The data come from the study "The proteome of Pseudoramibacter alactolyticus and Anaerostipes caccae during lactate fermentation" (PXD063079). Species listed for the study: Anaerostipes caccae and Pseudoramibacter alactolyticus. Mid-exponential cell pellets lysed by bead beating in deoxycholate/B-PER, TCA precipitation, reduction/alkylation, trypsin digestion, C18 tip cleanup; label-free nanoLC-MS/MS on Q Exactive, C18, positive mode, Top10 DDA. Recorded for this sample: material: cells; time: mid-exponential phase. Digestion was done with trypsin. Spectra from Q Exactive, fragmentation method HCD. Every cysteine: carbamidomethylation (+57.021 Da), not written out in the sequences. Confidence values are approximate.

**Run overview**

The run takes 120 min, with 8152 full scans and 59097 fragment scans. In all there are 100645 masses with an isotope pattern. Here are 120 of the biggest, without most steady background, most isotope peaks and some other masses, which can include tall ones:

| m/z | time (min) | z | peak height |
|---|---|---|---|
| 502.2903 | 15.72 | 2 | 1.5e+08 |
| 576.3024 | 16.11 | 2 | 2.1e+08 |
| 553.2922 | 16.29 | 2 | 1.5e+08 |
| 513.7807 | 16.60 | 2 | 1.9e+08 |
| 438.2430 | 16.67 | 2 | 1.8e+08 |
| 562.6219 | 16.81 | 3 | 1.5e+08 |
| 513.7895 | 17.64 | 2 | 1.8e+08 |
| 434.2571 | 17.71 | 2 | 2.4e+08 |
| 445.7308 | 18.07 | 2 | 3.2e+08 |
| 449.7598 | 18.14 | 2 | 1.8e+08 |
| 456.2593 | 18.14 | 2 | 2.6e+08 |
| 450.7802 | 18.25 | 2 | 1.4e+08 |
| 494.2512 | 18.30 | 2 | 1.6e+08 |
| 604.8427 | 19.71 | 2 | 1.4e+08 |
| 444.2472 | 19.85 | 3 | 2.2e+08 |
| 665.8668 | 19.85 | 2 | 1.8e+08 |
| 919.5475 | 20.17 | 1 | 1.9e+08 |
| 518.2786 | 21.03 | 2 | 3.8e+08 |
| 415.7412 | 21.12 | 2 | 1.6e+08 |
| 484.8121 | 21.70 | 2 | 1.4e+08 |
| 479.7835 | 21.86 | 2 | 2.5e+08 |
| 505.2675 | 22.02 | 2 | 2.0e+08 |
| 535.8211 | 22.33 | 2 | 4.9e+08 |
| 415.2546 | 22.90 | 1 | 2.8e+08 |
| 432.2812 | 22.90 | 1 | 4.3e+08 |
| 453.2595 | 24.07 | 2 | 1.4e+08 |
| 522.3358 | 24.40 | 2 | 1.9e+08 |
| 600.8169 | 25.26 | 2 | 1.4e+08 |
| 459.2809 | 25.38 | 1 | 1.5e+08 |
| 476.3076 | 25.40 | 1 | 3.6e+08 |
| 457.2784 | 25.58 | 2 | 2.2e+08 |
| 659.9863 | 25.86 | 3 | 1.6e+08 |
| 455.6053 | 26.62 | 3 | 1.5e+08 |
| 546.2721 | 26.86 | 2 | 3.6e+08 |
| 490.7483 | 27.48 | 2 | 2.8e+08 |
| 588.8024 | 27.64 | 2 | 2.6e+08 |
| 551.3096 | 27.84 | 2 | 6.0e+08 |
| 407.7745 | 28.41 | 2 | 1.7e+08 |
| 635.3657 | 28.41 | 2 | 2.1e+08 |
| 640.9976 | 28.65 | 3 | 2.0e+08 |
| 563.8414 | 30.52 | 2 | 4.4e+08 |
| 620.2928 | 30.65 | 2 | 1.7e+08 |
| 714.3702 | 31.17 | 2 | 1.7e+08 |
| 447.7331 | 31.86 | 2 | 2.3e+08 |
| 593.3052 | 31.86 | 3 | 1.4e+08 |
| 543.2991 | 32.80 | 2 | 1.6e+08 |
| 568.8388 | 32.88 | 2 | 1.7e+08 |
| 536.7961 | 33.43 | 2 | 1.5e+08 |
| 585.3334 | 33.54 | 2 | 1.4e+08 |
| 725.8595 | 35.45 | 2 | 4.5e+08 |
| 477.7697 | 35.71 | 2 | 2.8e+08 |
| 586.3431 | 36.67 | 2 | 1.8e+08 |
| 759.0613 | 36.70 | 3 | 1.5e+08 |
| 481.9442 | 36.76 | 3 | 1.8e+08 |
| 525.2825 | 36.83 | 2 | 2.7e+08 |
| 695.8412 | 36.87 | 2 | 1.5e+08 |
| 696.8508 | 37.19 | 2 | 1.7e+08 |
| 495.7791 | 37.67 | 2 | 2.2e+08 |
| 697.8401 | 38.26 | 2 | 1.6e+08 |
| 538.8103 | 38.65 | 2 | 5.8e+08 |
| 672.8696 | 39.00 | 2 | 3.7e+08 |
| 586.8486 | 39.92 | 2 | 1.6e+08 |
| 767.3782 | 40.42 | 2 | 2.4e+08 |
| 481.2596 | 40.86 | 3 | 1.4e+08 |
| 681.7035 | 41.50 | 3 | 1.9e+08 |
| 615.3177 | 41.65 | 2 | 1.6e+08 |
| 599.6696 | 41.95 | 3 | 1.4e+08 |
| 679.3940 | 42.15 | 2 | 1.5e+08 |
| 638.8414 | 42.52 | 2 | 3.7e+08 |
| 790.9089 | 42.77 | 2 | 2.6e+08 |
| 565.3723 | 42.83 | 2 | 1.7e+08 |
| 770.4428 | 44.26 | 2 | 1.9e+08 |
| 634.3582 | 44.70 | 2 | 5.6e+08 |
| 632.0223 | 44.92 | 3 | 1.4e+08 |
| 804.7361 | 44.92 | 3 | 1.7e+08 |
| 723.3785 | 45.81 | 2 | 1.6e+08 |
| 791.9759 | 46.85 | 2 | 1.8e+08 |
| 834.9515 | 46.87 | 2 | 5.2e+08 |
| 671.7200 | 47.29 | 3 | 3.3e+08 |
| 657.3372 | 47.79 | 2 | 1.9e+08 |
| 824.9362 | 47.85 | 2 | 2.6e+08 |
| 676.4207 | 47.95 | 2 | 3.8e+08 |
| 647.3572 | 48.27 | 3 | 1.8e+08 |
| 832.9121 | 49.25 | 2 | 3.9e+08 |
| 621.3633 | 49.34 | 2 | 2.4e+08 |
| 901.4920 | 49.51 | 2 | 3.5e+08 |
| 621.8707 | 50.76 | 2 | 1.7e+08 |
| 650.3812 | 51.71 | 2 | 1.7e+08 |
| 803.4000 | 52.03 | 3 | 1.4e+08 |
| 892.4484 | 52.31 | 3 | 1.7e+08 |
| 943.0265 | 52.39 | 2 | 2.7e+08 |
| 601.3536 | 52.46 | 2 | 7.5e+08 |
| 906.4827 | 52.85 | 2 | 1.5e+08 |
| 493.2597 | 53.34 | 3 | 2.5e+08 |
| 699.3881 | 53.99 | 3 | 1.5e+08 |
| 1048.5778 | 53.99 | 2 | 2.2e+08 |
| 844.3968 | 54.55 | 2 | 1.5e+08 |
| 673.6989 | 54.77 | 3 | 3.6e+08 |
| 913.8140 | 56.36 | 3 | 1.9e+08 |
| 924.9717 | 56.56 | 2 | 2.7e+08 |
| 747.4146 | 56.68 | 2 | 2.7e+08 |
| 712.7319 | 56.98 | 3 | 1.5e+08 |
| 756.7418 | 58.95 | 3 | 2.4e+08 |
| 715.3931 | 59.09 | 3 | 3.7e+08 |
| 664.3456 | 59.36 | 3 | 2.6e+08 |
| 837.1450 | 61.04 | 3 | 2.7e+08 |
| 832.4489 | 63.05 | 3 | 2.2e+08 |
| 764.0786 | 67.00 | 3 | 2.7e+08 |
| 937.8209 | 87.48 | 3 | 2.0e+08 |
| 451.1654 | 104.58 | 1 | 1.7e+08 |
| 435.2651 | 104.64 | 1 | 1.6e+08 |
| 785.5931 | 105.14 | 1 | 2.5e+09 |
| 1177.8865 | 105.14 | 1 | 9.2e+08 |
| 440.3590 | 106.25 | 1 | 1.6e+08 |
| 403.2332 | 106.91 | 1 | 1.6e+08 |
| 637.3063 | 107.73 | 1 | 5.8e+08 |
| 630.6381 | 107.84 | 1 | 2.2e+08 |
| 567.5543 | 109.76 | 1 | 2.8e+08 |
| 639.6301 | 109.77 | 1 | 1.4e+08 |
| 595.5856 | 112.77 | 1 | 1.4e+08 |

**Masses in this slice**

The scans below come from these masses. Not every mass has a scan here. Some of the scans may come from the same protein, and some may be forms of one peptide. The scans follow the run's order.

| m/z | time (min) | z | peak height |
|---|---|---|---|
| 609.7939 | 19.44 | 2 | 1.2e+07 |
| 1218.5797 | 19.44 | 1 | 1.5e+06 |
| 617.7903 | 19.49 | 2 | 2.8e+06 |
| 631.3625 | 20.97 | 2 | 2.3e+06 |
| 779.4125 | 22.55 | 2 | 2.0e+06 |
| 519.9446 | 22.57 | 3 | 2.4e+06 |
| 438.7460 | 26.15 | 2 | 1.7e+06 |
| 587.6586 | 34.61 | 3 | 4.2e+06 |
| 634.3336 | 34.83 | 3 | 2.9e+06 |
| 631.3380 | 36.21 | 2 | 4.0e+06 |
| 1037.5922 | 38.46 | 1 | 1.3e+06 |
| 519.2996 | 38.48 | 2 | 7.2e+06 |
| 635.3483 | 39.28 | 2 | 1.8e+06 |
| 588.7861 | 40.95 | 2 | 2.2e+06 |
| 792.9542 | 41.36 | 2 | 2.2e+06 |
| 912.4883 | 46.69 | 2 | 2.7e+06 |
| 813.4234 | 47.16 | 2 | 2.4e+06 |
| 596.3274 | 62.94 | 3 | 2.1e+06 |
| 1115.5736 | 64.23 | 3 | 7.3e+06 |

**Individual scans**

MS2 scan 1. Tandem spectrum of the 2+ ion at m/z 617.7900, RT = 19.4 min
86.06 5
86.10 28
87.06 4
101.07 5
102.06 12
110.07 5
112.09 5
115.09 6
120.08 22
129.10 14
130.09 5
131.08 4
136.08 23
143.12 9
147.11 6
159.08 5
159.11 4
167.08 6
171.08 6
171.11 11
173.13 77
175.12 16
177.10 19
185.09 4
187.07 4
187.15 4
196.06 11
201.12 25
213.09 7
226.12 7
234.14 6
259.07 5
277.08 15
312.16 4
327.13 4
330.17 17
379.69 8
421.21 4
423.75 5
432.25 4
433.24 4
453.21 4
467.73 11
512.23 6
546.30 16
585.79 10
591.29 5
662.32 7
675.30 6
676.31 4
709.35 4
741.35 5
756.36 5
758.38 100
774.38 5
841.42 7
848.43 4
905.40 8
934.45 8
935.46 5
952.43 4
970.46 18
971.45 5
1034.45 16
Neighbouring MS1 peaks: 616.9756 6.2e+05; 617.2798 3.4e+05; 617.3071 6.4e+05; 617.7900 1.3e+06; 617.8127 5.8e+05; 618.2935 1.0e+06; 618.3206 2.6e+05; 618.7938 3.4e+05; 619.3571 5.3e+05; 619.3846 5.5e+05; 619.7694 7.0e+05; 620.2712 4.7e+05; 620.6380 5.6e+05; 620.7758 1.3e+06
Marked peaks: 175.12 y1 +R | 432.25 y4 +ASV | 546.30 y5 +N | 758.38 y7 +PD | 379.69 y7^2 | 905.40 y8 +M[+15.9949] | 453.21 y8^2 | 1034.45 y9 +E | 201.12 b2 +TV | 330.17 b3 +E | 741.35 y7-NH3 | 841.42 y8-CH4SO | 421.21 y8-CH4SO^2 | 970.46 y9-CH4SO | 312.16 b3-H2O | 173.13 a2 | 585.79 prec-CH4SO^2 | 131.08 internal-AS-CO | 159.08 internal-AS | 185.09 internal-PD-CO | 213.09 internal-PD | 259.07 internal-EM[+15.9949]-H2O | 277.08 internal-EM[+15.9949] | 87.06 immonium N | 102.06 immonium E | 112.09 immonium R-NH3
Assignment: TVEM[+15.9949]PDNASVR 99%
Protein: Large ribosomal subunit protein uL30 (rpmD, B0MGV5, Anaerostipes caccae)

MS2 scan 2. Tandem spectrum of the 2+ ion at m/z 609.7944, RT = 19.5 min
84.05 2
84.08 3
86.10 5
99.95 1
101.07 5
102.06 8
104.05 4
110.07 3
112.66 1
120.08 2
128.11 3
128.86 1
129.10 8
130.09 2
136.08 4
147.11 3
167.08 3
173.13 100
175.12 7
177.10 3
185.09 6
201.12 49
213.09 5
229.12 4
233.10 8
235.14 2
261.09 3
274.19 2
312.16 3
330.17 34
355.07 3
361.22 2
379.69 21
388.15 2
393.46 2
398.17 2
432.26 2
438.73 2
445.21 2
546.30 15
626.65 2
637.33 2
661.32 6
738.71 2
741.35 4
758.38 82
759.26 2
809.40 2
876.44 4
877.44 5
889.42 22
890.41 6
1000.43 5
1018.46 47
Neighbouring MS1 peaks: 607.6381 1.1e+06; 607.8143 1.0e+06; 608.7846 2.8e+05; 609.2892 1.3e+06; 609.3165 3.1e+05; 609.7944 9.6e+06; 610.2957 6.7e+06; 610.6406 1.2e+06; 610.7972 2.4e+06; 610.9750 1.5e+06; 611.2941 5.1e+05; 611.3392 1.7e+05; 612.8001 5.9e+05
Against scan 1, this peptide measures about 15.99 Da lighter. Shared peaks include scan 1's b2, b3, y1, y4, y5, y7 and y7^2. Moved by the same mass, divided by the ion's charge: scan 1's y8 to 889.42, y8^2 to 445.21, y9 to 1018.46.
Marked peaks: 175.12 y1 +R | 274.19 y2 +V | 361.22 y3 +S | 432.26 y4 +A | 546.30 y5 +N | 661.32 y6 +D | 758.38 y7 +P | 379.69 y7^2 | 889.42 y8 +M | 445.21 y8^2 | 1018.46 y9 +E | 201.12 b2 +TV | 330.17 b3 +E | 741.35 y7-NH3 | 312.16 b3-H2O | 173.13 a2 | 185.09 internal-PD-CO | 213.09 internal-PD | 229.12 internal-VE | 233.10 internal-EM-CO | 261.09 internal-EM | 398.17 internal-PDNA | 84.05 immonium E-H2O | 102.06 immonium E | 104.05 immonium M
Assignment: TVEMPDNASVR 99%
Protein: Large ribosomal subunit protein uL30 (rpmD, B0MGV5, Anaerostipes caccae)

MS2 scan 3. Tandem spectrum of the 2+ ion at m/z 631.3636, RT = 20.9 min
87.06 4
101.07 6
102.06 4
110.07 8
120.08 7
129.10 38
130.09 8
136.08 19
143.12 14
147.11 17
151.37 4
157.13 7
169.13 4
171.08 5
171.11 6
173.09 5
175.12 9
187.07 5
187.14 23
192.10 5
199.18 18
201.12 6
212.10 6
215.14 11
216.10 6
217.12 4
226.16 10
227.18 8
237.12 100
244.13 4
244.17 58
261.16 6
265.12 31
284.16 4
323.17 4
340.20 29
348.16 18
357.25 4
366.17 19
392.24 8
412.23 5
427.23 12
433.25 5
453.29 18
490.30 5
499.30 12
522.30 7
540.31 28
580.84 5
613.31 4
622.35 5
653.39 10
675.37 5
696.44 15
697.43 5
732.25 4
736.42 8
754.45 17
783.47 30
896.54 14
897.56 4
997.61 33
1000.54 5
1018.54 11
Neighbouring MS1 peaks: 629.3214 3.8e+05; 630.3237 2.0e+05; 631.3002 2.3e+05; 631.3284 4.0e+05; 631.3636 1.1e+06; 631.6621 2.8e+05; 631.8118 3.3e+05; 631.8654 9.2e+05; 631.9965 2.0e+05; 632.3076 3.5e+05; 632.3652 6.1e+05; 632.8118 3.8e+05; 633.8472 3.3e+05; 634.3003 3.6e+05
Marked peaks: 147.11 y1 +K | 244.17 y2 +P | 357.25 y3 +I | 696.44 y6 +PNK | 783.47 y7 +S | 392.24 y7^2 | 997.61 y9 +TI | 499.30 y9^2 | 580.84 y10^2 +Y | 265.12 b2 +TY | 366.17 b3 +T | 129.10 y1-H2O | 130.09 y1-NH3 | 226.16 y2-H2O | 490.30 y9-H2O^2 | 348.16 b3-H2O | 1000.54 b9-H2O | 237.12 a2 | 622.35 prec-H2O^2 | 187.14 internal-TI-CO | 201.12 internal-IS | 212.10 internal-PN | 215.14 internal-TI | 340.20 internal-PNK | 427.23 internal-SPNK | 453.29 internal-PNKI | 87.06 immonium N | 136.08 immonium Y
Assignment: TYTISPNKIPK 99%
Protein: Right handed beta helix domain-containing protein (ANACAC_02641, B0MGD0, Anaerostipes caccae)

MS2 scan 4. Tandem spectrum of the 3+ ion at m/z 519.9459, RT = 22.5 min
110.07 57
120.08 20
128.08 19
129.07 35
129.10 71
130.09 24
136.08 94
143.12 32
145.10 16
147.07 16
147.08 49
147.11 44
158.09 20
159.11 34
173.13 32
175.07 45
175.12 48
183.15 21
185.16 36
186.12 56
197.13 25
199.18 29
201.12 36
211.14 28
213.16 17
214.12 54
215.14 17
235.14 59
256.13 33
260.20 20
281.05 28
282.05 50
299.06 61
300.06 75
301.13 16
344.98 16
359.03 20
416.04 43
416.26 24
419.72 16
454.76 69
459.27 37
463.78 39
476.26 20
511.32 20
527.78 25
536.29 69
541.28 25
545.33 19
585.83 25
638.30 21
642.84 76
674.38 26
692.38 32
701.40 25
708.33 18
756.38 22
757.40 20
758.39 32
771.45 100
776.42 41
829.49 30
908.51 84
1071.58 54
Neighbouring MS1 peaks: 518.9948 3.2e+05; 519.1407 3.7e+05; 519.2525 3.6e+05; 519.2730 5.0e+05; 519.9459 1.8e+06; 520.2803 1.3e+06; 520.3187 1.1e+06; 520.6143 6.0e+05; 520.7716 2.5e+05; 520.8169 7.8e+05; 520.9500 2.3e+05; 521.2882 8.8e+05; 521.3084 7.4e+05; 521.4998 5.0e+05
Marked peaks: 175.12 y1 +R | 416.26 y3 +QI | 771.45 y6 +QNI | 908.51 y7 +H | 454.76 y7^2 | 1071.58 y8 +Y | 536.29 y8^2 | 585.83 y9^2 +V | 642.84 y10^2 +N | 692.38 y11^2 +V | 175.07 b2 +SS | 158.09 y1-NH3 | 527.78 y8-NH3^2 | 256.13 b3-H2O | 147.08 a2 | 110.07 immonium H | 136.08 immonium Y
Assignment: SSVNVYHQNIQIR 99%
Protein: Right handed beta helix domain-containing protein (ANACAC_02641, B0MGD0, Anaerostipes caccae)

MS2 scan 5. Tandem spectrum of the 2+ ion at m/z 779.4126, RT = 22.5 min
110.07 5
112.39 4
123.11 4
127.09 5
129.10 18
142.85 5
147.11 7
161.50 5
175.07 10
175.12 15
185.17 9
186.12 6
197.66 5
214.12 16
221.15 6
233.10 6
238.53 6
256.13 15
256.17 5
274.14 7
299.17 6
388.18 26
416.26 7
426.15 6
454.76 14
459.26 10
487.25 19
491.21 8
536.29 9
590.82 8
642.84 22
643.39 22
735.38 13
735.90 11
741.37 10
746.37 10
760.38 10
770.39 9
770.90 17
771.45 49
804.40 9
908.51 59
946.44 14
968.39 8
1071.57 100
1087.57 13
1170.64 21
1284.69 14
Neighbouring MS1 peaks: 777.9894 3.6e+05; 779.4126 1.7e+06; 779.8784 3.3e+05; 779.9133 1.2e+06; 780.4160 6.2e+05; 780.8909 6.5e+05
The same neutral mass as scan 4, at another charge and at about the same time. Shared peaks include that scan's y1, y3, y6, y7, y7^2, y8, y8^2 and y10^2.
Marked peaks: 175.12 y1 +R | 416.26 y3 +QI | 643.39 y5 +NI | 771.45 y6 +Q | 908.51 y7 +H | 454.76 y7^2 | 1071.57 y8 +Y | 536.29 y8^2 | 1170.64 y9 +V | 1284.69 y10 +N | 642.84 y10^2 | 735.90 y12^2 +SV | 175.07 b2 +SS | 274.14 b3 +V | 388.18 b4 +N | 487.25 b5 +V | 256.13 b3-H2O | 459.26 a5 | 770.90 prec-NH3^2 | 186.12 internal-VN-CO | 214.12 internal-VN | 110.07 immonium H
Assignment: SSVNVYHQNIQIR 99%
Protein: Right handed beta helix domain-containing protein (ANACAC_02641, B0MGD0, Anaerostipes caccae)

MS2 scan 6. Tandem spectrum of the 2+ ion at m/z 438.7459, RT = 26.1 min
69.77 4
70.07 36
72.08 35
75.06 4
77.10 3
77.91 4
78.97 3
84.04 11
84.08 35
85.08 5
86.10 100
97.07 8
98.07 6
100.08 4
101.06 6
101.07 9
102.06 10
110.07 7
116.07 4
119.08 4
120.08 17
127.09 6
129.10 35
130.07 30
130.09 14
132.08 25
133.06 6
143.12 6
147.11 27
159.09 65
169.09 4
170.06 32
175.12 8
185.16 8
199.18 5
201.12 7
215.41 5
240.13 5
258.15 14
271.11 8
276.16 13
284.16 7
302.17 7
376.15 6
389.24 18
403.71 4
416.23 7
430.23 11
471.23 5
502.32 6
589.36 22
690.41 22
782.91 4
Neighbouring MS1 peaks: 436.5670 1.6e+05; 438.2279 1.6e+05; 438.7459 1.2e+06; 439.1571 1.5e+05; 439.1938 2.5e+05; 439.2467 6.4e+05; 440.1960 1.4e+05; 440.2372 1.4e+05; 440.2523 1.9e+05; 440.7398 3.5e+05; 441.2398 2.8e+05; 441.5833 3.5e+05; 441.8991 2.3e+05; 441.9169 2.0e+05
Marked peaks: 147.11 y1 +K | 276.16 y2 +E | 389.24 y3 +L | 502.32 y4 +I | 589.36 y5 +S | 690.41 y6 +T | 129.10 y1-H2O | 130.09 y1-NH3 | 258.15 y2-H2O | 430.23 prec-NH3^2 | 201.12 internal-SI | 284.16 internal-TSI-H2O | 302.17 internal-TSI | 84.04 immonium E-H2O | 84.08 immonium K-NH3 | 86.10 immonium L/I | 102.06 immonium E | 159.09 immonium W
Assignment: WTSILEK 98%
Protein: GDSL-like protein (ANACAC_00231, B0M9L2, Anaerostipes caccae)

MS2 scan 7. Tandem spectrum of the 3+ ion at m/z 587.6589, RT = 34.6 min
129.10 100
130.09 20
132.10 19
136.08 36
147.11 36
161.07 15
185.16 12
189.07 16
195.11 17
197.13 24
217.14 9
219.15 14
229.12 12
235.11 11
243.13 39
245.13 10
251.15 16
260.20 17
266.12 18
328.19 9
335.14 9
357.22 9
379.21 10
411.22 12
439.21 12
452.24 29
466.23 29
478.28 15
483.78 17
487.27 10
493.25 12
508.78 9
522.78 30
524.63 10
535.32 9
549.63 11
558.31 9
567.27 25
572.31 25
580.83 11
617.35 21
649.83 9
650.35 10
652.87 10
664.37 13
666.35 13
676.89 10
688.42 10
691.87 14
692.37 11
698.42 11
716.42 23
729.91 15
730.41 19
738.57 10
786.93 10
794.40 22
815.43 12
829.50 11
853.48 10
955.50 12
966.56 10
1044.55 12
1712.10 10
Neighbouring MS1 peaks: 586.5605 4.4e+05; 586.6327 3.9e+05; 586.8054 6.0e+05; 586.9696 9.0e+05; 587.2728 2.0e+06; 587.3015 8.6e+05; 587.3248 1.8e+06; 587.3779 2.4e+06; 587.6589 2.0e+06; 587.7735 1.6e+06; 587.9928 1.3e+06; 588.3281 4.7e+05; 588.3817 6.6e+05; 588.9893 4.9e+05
Marked peaks: 132.10 y1 +I | 617.35 y5 | 716.42 y6 +V | 829.50 y7 +L | 966.56 y8 +H | 483.78 y8^2 | 729.91 y12^2 | 524.63 y13^3 +I | 189.07 b2 +GM | 439.21 b4 +IH | 567.27 b5 +Q | 666.35 b6 +V | 794.40 b7 +Q | 466.23 b8^2 +H | 1044.55 b9 +L | 522.78 b9^2 | 572.31 b10^2 +V | 243.13 y2-H2O | 698.42 y6-H2O | 652.87 y11-NH3^2 | 676.89 b12-H2O^2 | 161.07 a2 | 411.22 a4 | 357.22 internal-KVE | 379.21 internal-IHQ | 478.28 internal-IHQV | 493.25 internal-HQVQ | 730.41 y12^2+i
Assignment: GMIHQVQHLVKVEEI selected as M+1 99%
Protein: Large ribosomal subunit protein uL30 (rpmD, B0MGV5, Anaerostipes caccae)

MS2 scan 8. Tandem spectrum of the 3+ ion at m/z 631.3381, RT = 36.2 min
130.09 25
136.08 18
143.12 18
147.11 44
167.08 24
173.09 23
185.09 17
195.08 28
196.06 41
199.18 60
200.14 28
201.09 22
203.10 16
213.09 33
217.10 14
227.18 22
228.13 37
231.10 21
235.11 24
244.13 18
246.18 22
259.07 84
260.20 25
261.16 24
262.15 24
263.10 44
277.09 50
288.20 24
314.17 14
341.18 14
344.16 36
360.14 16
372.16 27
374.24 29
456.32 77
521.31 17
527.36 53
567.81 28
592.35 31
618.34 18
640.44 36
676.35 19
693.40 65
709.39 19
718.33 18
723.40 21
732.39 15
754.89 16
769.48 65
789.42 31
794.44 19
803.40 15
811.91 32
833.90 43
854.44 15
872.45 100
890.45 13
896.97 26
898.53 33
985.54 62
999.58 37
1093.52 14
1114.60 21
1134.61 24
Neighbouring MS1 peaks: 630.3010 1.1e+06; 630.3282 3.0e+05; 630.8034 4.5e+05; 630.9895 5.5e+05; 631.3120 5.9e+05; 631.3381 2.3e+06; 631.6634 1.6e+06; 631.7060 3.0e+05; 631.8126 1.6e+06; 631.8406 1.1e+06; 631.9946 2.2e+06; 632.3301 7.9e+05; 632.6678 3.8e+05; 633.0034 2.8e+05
Marked peaks: 147.11 y1 +K | 260.20 y2 +L | 723.40 y7 | 794.44 y8 +A | 1134.61 y11 +PDK | 567.81 y11^2 | 618.34 y12^2 +T | 732.39 y14^2 +ID | 789.42 y15^2 +N | 201.09 b2 +EA | 314.17 b3 +I | 854.44 b8 | 130.09 y1-NH3 | 872.45 y17-H2O^2 | 173.09 a2 | 341.18 internal-PDK
Assignment: EAINIDTPDKATGGFTLK selected as M+1 99%
Protein: Right handed beta helix domain-containing protein (ANACAC_02641, B0MGD0, Anaerostipes caccae)

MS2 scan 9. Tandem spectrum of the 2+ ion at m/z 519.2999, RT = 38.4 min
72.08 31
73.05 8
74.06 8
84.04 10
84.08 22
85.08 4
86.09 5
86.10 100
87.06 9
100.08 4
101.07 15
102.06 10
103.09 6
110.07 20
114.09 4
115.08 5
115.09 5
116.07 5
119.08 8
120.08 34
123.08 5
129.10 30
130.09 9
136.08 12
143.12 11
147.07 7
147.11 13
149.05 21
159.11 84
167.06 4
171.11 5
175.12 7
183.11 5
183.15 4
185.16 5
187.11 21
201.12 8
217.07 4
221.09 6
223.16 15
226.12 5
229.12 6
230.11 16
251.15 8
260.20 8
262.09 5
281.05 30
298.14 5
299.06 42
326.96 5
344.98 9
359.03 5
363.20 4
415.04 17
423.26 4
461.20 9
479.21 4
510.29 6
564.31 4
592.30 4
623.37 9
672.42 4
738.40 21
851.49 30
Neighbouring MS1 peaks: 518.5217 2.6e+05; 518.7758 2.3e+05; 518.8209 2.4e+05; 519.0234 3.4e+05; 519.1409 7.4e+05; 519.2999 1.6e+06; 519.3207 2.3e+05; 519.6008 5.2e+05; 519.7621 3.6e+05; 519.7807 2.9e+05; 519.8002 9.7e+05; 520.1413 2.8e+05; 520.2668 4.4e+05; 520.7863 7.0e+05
Marked peaks: 147.11 y1 +K | 260.20 y2 +I | 423.26 y3 +Y | 510.29 y4 +S | 623.37 y5 +L | 738.40 y6 +D | 851.49 y7 +I | 187.11 b2 +SV | 129.10 y1-H2O | 130.09 y1-NH3 | 159.11 a2 | 183.11 internal-LS-H2O | 201.12 internal-LS | 229.12 internal-ID | 479.21 internal-DLSY | 72.08 immonium V | 84.08 immonium K-NH3 | 86.10 immonium L/I | 136.08 immonium Y
Assignment: SVIDLSYIK 99%
Protein: Right handed beta helix domain-containing protein (ANACAC_02641, B0MGD0, Anaerostipes caccae)

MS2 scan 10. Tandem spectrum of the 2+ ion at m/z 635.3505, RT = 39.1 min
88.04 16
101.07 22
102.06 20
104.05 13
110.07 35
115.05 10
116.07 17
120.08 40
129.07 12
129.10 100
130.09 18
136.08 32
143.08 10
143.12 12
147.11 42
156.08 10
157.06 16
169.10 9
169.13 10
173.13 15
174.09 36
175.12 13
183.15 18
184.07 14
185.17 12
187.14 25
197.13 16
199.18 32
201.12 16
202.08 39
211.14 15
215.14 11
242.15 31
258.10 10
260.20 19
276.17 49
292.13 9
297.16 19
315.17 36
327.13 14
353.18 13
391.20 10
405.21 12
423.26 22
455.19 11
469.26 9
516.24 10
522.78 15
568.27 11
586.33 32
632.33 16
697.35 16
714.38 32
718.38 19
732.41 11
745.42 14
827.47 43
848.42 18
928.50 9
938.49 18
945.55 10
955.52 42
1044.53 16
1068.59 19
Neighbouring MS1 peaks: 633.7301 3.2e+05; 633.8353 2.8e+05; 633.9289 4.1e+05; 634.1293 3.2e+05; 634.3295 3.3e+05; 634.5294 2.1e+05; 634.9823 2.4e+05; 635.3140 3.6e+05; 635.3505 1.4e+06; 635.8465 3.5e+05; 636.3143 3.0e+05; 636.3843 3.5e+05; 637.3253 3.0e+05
Marked peaks: 147.11 y1 +K | 260.20 y2 +L | 423.26 y3 +Y | 586.33 y4 +Y | 714.38 y5 +Q | 827.47 y6 +I | 955.52 y7 +Q | 202.08 b2 +NS | 315.17 b3 +L | 129.10 y1-H2O | 130.09 y1-NH3 | 697.35 y5-NH3 | 938.49 y7-NH3 | 184.07 b2-H2O | 297.16 b3-H2O | 174.09 a2 | 405.21 internal-IQY | 455.19 internal-QYY | 568.27 internal-IQYY | 101.07 immonium Q | 136.08 immonium Y
Assignment: NSLQIQYYLK 90%
Protein: Right handed beta helix domain-containing protein (ANACAC_02641, B0MGD0, Anaerostipes caccae)

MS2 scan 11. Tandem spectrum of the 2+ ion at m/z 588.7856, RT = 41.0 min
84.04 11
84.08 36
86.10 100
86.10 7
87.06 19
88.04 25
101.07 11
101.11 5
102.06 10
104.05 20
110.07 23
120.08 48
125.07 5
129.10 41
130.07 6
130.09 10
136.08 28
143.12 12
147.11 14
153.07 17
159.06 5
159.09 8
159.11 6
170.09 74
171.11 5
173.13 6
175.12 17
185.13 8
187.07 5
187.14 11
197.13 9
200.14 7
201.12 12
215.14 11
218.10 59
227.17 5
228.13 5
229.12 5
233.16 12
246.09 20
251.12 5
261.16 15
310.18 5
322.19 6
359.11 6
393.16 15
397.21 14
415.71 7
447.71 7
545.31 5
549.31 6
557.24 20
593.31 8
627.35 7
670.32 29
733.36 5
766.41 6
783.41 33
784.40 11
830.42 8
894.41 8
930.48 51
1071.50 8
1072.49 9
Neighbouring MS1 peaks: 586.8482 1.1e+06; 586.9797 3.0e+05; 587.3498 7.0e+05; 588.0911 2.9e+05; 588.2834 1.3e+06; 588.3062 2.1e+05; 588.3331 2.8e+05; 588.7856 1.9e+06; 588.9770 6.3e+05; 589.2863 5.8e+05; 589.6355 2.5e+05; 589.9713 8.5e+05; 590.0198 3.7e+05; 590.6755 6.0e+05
Marked peaks: 147.11 y1 +K | 310.18 y2 +Y | 397.21 y3 +S | 557.24 y4 +C | 670.32 y5 +L | 783.41 y6 +L | 930.48 y7 +F | 246.09 b2 +NM | 393.16 b3 +F | 129.10 y1-H2O | 130.09 y1-NH3 | 87.06 a1 | 218.10 a2 | 227.17 internal-LL | 233.16 internal-FL-CO | 261.16 internal-FL | 84.08 immonium K-NH3 | 86.10 immonium L/I | 101.11 immonium K | 104.05 immonium M | 120.08 immonium F | 136.08 immonium Y
Assignment: NMFLLCSYK selected as M+1 99%
Protein: Right handed beta helix domain-containing protein (ANACAC_02641, B0MGD0, Anaerostipes caccae)

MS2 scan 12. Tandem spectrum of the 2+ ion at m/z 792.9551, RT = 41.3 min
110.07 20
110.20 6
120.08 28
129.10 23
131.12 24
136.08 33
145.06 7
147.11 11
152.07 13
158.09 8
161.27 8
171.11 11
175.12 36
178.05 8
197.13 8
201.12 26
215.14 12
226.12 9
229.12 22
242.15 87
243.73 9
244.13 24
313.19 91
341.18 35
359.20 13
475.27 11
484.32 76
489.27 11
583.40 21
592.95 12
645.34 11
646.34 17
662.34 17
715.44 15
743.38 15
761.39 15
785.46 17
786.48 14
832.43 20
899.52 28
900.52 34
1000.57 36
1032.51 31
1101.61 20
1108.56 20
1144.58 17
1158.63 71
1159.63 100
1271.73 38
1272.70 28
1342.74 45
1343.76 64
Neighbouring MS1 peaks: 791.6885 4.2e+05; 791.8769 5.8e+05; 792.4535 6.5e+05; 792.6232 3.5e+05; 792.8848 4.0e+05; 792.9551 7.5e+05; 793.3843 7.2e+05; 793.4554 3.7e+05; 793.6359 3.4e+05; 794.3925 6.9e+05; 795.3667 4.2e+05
Marked peaks: 175.12 y1 +R | 484.32 y4 +PIV | 583.40 y5 +V | 785.46 y7 +AM | 899.52 y8 +N | 1000.57 y9 +T | 1101.61 y10 +T | 1158.63 y11 +G | 1271.73 y12 +L | 1342.74 y13 +A | 242.15 b2 +LQ | 313.19 b3 +A | 158.09 y1-NH3 | 171.11 internal-LG | 197.13 internal-VP | 900.52 y8+i | 1159.63 y11+i | 1343.76 y13+i
Assignment: LQALGTTNAMVPIVR selected as M+1 99%
Protein: PTS system mannose/fructose/sorbose family IID component (ANACAC_01973, B0MEH8, Anaerostipes caccae)

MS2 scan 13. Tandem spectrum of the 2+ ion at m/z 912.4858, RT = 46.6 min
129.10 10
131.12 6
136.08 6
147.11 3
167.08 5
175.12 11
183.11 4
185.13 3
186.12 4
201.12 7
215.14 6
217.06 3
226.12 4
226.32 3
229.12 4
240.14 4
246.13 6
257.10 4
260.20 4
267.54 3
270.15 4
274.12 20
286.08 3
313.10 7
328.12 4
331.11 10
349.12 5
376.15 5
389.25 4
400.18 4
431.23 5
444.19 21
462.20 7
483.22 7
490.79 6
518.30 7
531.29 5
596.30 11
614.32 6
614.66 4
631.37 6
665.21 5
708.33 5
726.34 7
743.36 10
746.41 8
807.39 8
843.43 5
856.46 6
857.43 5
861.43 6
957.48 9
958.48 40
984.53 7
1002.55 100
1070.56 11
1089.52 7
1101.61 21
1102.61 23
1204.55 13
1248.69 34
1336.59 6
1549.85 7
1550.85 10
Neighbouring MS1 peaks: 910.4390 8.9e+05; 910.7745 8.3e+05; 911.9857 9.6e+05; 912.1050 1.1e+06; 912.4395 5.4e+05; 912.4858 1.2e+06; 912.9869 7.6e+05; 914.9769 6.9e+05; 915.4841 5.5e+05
Marked peaks: 147.11 y1 +K | 260.20 y2 +L | 1002.55 y9 | 1101.61 y10 +V | 1248.69 y11 +F | 1549.85 y14 +STL | 274.12 b2 +IC | 462.20 b4 +ST | 129.10 y1-H2O | 984.53 y9-H2O | 444.19 b4-H2O | 246.13 a2 | 331.11 internal-CST-H2O | 349.12 internal-CST | 400.18 internal-PSNT | 431.23 internal-FVPS | 614.32 internal-PSNTTI | 1102.61 y10+i | 1550.85 y14+i
Assignment: ICSTLFVPSNTTIELK selected as M+1 99%
Protein: Right handed beta helix domain-containing protein (ANACAC_02641, B0MGD0, Anaerostipes caccae)

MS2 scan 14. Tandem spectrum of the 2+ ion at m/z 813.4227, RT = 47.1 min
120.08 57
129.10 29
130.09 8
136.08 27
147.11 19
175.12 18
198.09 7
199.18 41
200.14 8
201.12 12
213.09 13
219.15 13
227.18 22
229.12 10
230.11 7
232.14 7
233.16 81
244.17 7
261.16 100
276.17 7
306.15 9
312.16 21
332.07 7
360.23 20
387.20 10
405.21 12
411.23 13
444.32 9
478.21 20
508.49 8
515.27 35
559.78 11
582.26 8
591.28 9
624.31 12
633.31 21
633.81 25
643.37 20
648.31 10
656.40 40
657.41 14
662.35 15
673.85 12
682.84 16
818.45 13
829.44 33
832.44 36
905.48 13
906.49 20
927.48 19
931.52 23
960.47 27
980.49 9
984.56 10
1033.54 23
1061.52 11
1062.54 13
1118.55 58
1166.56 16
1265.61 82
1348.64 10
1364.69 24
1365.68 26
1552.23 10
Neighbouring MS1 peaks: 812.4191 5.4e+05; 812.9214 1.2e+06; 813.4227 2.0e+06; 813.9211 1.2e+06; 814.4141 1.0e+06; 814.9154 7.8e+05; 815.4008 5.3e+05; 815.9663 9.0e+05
Marked peaks: no ion series assigned
Assignment: no reliable match

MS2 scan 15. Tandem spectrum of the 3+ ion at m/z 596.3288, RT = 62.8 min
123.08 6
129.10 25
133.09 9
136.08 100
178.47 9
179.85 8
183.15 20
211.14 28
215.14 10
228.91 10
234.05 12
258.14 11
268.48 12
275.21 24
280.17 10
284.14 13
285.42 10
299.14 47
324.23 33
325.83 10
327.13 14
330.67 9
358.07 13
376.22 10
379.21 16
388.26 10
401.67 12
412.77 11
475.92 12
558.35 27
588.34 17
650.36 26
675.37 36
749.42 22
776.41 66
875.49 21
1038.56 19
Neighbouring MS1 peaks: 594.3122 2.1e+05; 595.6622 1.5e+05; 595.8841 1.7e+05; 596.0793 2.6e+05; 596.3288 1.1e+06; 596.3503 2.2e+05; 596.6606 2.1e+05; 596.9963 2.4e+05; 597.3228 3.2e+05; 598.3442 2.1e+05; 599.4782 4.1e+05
Marked peaks: 388.26 y3 +LQK | 588.34 y5 +AE | 675.37 y6 +S | 776.41 y7 +T | 875.49 y8 +V | 1038.56 y9 +Y | 327.13 b2 +YY | 650.36 b5 +PLL | 749.42 b6 +V | 129.10 y1-H2O | 258.14 y2-NH3 | 299.14 a2 | 183.15 internal-PL-CO | 211.14 internal-PL | 324.23 internal-PLL | 136.08 immonium Y
Assignment: YYPLLVYVTSAELQK 99%
Protein: Right handed beta helix domain-containing protein (ANACAC_02641, B0MGD0, Anaerostipes caccae)

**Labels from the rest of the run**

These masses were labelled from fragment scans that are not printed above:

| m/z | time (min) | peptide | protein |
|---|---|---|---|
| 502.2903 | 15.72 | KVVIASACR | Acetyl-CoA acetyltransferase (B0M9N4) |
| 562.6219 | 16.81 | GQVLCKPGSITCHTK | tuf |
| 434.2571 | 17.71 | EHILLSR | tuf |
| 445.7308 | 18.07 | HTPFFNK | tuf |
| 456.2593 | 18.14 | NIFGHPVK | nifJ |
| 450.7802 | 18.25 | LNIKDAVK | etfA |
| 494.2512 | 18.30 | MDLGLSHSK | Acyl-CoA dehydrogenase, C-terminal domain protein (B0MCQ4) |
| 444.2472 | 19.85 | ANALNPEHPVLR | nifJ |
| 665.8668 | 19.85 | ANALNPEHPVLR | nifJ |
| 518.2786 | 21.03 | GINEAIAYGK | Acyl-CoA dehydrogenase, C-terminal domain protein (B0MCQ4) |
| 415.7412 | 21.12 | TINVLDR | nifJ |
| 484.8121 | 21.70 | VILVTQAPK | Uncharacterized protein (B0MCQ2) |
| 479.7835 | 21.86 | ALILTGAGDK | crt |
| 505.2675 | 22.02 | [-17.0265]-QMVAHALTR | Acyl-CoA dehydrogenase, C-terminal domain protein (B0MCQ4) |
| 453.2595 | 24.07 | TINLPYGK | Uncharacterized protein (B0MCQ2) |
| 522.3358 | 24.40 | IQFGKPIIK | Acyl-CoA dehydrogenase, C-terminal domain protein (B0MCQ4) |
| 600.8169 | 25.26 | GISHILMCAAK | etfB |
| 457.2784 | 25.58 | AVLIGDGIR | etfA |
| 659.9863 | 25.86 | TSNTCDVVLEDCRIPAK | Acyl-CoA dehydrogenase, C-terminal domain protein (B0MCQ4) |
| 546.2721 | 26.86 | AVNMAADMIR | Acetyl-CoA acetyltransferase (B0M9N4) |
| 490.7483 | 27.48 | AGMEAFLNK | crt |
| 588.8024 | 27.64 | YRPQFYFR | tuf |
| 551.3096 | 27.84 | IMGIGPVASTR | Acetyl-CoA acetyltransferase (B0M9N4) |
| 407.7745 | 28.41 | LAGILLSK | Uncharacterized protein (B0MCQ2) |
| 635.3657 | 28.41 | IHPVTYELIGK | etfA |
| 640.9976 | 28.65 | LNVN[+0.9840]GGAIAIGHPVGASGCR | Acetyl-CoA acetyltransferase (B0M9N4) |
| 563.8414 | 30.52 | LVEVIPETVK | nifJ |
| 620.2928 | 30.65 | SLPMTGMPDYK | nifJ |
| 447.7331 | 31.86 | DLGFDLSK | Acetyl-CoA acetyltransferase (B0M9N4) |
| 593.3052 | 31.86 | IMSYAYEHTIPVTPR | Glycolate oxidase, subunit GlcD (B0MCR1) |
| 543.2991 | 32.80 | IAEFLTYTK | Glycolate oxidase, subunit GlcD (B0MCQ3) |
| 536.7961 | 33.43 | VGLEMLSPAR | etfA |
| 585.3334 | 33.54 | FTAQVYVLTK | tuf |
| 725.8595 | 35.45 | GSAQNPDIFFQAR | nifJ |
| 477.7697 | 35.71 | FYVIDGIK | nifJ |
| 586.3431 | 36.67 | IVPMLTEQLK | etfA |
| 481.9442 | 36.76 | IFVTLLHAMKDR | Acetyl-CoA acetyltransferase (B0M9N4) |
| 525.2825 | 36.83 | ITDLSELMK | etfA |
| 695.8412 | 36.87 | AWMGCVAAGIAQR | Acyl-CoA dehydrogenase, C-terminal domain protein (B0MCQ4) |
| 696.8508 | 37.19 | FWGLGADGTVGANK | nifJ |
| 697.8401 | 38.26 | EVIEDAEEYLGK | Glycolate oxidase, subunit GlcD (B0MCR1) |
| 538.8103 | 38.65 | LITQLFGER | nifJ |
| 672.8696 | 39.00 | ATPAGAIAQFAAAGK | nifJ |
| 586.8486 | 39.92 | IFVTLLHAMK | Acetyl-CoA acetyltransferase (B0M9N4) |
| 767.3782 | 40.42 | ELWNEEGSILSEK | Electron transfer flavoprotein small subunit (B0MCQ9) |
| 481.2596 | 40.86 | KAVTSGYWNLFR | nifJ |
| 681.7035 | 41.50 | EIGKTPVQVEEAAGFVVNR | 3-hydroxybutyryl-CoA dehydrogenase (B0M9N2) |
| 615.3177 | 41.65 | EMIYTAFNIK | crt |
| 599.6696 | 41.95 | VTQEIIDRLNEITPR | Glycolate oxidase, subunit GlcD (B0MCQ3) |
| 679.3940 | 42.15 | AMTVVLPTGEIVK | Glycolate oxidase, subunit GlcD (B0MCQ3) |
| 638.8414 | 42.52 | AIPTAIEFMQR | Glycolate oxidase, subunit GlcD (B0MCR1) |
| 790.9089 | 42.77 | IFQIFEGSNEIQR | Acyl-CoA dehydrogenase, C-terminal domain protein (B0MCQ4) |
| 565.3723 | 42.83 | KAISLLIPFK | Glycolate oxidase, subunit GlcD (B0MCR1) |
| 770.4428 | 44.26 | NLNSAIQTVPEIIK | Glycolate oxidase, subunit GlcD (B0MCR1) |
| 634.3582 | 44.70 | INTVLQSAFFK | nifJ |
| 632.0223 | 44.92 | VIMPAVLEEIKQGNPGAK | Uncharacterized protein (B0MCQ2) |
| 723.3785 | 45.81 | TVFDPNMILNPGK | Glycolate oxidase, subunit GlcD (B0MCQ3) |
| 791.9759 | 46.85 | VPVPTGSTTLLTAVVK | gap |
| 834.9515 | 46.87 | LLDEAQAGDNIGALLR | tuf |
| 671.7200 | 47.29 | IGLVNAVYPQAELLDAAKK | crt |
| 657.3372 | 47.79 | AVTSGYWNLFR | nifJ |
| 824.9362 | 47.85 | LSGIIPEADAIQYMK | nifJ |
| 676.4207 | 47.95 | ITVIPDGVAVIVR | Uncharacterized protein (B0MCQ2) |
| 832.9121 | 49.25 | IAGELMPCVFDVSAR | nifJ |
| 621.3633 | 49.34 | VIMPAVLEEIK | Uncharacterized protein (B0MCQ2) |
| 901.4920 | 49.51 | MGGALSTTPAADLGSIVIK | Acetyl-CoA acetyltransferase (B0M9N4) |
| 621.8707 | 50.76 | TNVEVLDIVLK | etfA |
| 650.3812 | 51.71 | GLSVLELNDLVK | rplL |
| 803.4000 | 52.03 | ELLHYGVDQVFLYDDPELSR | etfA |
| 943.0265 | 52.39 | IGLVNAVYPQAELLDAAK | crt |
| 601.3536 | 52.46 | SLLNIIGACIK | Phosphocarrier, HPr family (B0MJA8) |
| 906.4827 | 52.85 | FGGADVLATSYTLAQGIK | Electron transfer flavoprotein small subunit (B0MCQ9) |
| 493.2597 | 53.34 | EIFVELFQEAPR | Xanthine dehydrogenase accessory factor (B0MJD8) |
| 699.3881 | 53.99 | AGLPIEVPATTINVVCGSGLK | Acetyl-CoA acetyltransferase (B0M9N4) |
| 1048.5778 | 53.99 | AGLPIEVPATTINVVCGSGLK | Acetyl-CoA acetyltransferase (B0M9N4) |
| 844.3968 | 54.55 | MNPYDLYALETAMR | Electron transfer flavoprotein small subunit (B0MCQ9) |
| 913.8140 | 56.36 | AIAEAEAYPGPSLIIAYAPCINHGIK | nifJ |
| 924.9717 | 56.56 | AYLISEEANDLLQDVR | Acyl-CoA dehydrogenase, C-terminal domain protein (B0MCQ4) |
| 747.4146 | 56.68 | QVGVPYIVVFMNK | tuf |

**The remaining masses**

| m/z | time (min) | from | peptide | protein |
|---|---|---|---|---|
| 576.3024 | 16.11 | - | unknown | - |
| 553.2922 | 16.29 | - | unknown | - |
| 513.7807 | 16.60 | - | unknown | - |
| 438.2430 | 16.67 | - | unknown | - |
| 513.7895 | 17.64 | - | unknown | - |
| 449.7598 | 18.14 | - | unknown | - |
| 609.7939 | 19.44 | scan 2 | TVEMPDNASVR | rpmD |
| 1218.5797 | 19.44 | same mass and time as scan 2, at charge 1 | TVEMPDNASVR | rpmD |
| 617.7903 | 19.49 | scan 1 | TVEM[+15.9949]PDNASVR | rpmD |
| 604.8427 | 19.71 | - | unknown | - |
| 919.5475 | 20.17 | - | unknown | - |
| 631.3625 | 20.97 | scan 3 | TYTISPNKIPK | Right handed beta helix domain-containing protein (B0MGD0) |
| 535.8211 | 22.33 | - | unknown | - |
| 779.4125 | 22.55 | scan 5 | SSVNVYHQNIQIR | Right handed beta helix domain-containing protein (B0MGD0) |
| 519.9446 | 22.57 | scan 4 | SSVNVYHQNIQIR | Right handed beta helix domain-containing protein (B0MGD0) |
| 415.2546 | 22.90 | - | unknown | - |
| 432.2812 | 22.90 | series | likely a PEG-type polymer or detergent, one of a series with steps of C2H4O | - |
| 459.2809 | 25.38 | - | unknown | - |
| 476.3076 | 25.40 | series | likely a PEG-type polymer or detergent, one of a series with steps of C2H4O | - |
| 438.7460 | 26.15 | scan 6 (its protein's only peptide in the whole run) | WTSILEK | GDSL-like protein (B0M9L2) (rests on one peptide) |
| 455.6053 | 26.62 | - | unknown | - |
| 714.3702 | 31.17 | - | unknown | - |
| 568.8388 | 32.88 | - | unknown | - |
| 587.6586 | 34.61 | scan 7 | GMIHQVQHLVKVEEI selected as M+1 | rpmD |
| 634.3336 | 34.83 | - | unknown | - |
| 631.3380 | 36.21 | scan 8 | EAINIDTPDKATGGFTLK selected as M+1 | Right handed beta helix domain-containing protein (B0MGD0) |
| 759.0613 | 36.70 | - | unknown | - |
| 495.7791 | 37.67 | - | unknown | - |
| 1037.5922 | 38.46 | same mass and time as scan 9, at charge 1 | SVIDLSYIK | Right handed beta helix domain-containing protein (B0MGD0) |
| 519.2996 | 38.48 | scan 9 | SVIDLSYIK | Right handed beta helix domain-containing protein (B0MGD0) |
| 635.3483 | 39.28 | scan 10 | NSLQIQYYLK | Right handed beta helix domain-containing protein (B0MGD0) |
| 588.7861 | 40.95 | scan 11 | NMFLLCSYK selected as M+1 | Right handed beta helix domain-containing protein (B0MGD0) |
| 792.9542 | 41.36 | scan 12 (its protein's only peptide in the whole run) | LQALGTTNAMVPIVR selected as M+1 | PTS system mannose/fructose/sorbose family IID component (B0MEH8) (rests on one peptide) |
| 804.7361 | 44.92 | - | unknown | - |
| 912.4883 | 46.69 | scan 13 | ICSTLFVPSNTTIELK selected as M+1 | Right handed beta helix domain-containing protein (B0MGD0) |
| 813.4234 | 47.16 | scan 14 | unknown | - |
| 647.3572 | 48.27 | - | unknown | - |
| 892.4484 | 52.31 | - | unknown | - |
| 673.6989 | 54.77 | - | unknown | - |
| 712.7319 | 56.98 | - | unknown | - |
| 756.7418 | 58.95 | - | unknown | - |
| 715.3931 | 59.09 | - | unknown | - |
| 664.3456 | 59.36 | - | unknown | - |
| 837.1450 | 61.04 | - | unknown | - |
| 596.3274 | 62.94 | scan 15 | YYPLLVYVTSAELQK | Right handed beta helix domain-containing protein (B0MGD0) |
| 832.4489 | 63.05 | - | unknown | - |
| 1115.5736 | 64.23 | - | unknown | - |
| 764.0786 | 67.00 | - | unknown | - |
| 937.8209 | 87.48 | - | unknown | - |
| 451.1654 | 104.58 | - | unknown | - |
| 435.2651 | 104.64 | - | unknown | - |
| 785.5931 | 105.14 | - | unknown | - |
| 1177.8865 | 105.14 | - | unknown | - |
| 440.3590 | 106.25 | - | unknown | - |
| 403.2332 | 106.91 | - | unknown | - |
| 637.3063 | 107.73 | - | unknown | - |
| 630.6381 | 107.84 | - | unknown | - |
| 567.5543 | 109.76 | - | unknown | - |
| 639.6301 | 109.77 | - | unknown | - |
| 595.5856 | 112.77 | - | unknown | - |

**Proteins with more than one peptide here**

- Scans 1, 2 and 7: 2 peptides of Large ribosomal subunit protein uL30 (rpmD, B0MGV5, Anaerostipes caccae). These scans cover residues 37-62 of its 62 residues.
- Scans 3, 4, 5, 8, 9, 10, 11, 13 and 15: 8 peptides of Right handed beta helix domain-containing protein (ANACAC_02641, B0MGD0, Anaerostipes caccae). These scans cover residues 15-25, 39-48, 66-81, 101-109, 135-143, 202-219, 263-275 and 357-371 of its 420 residues.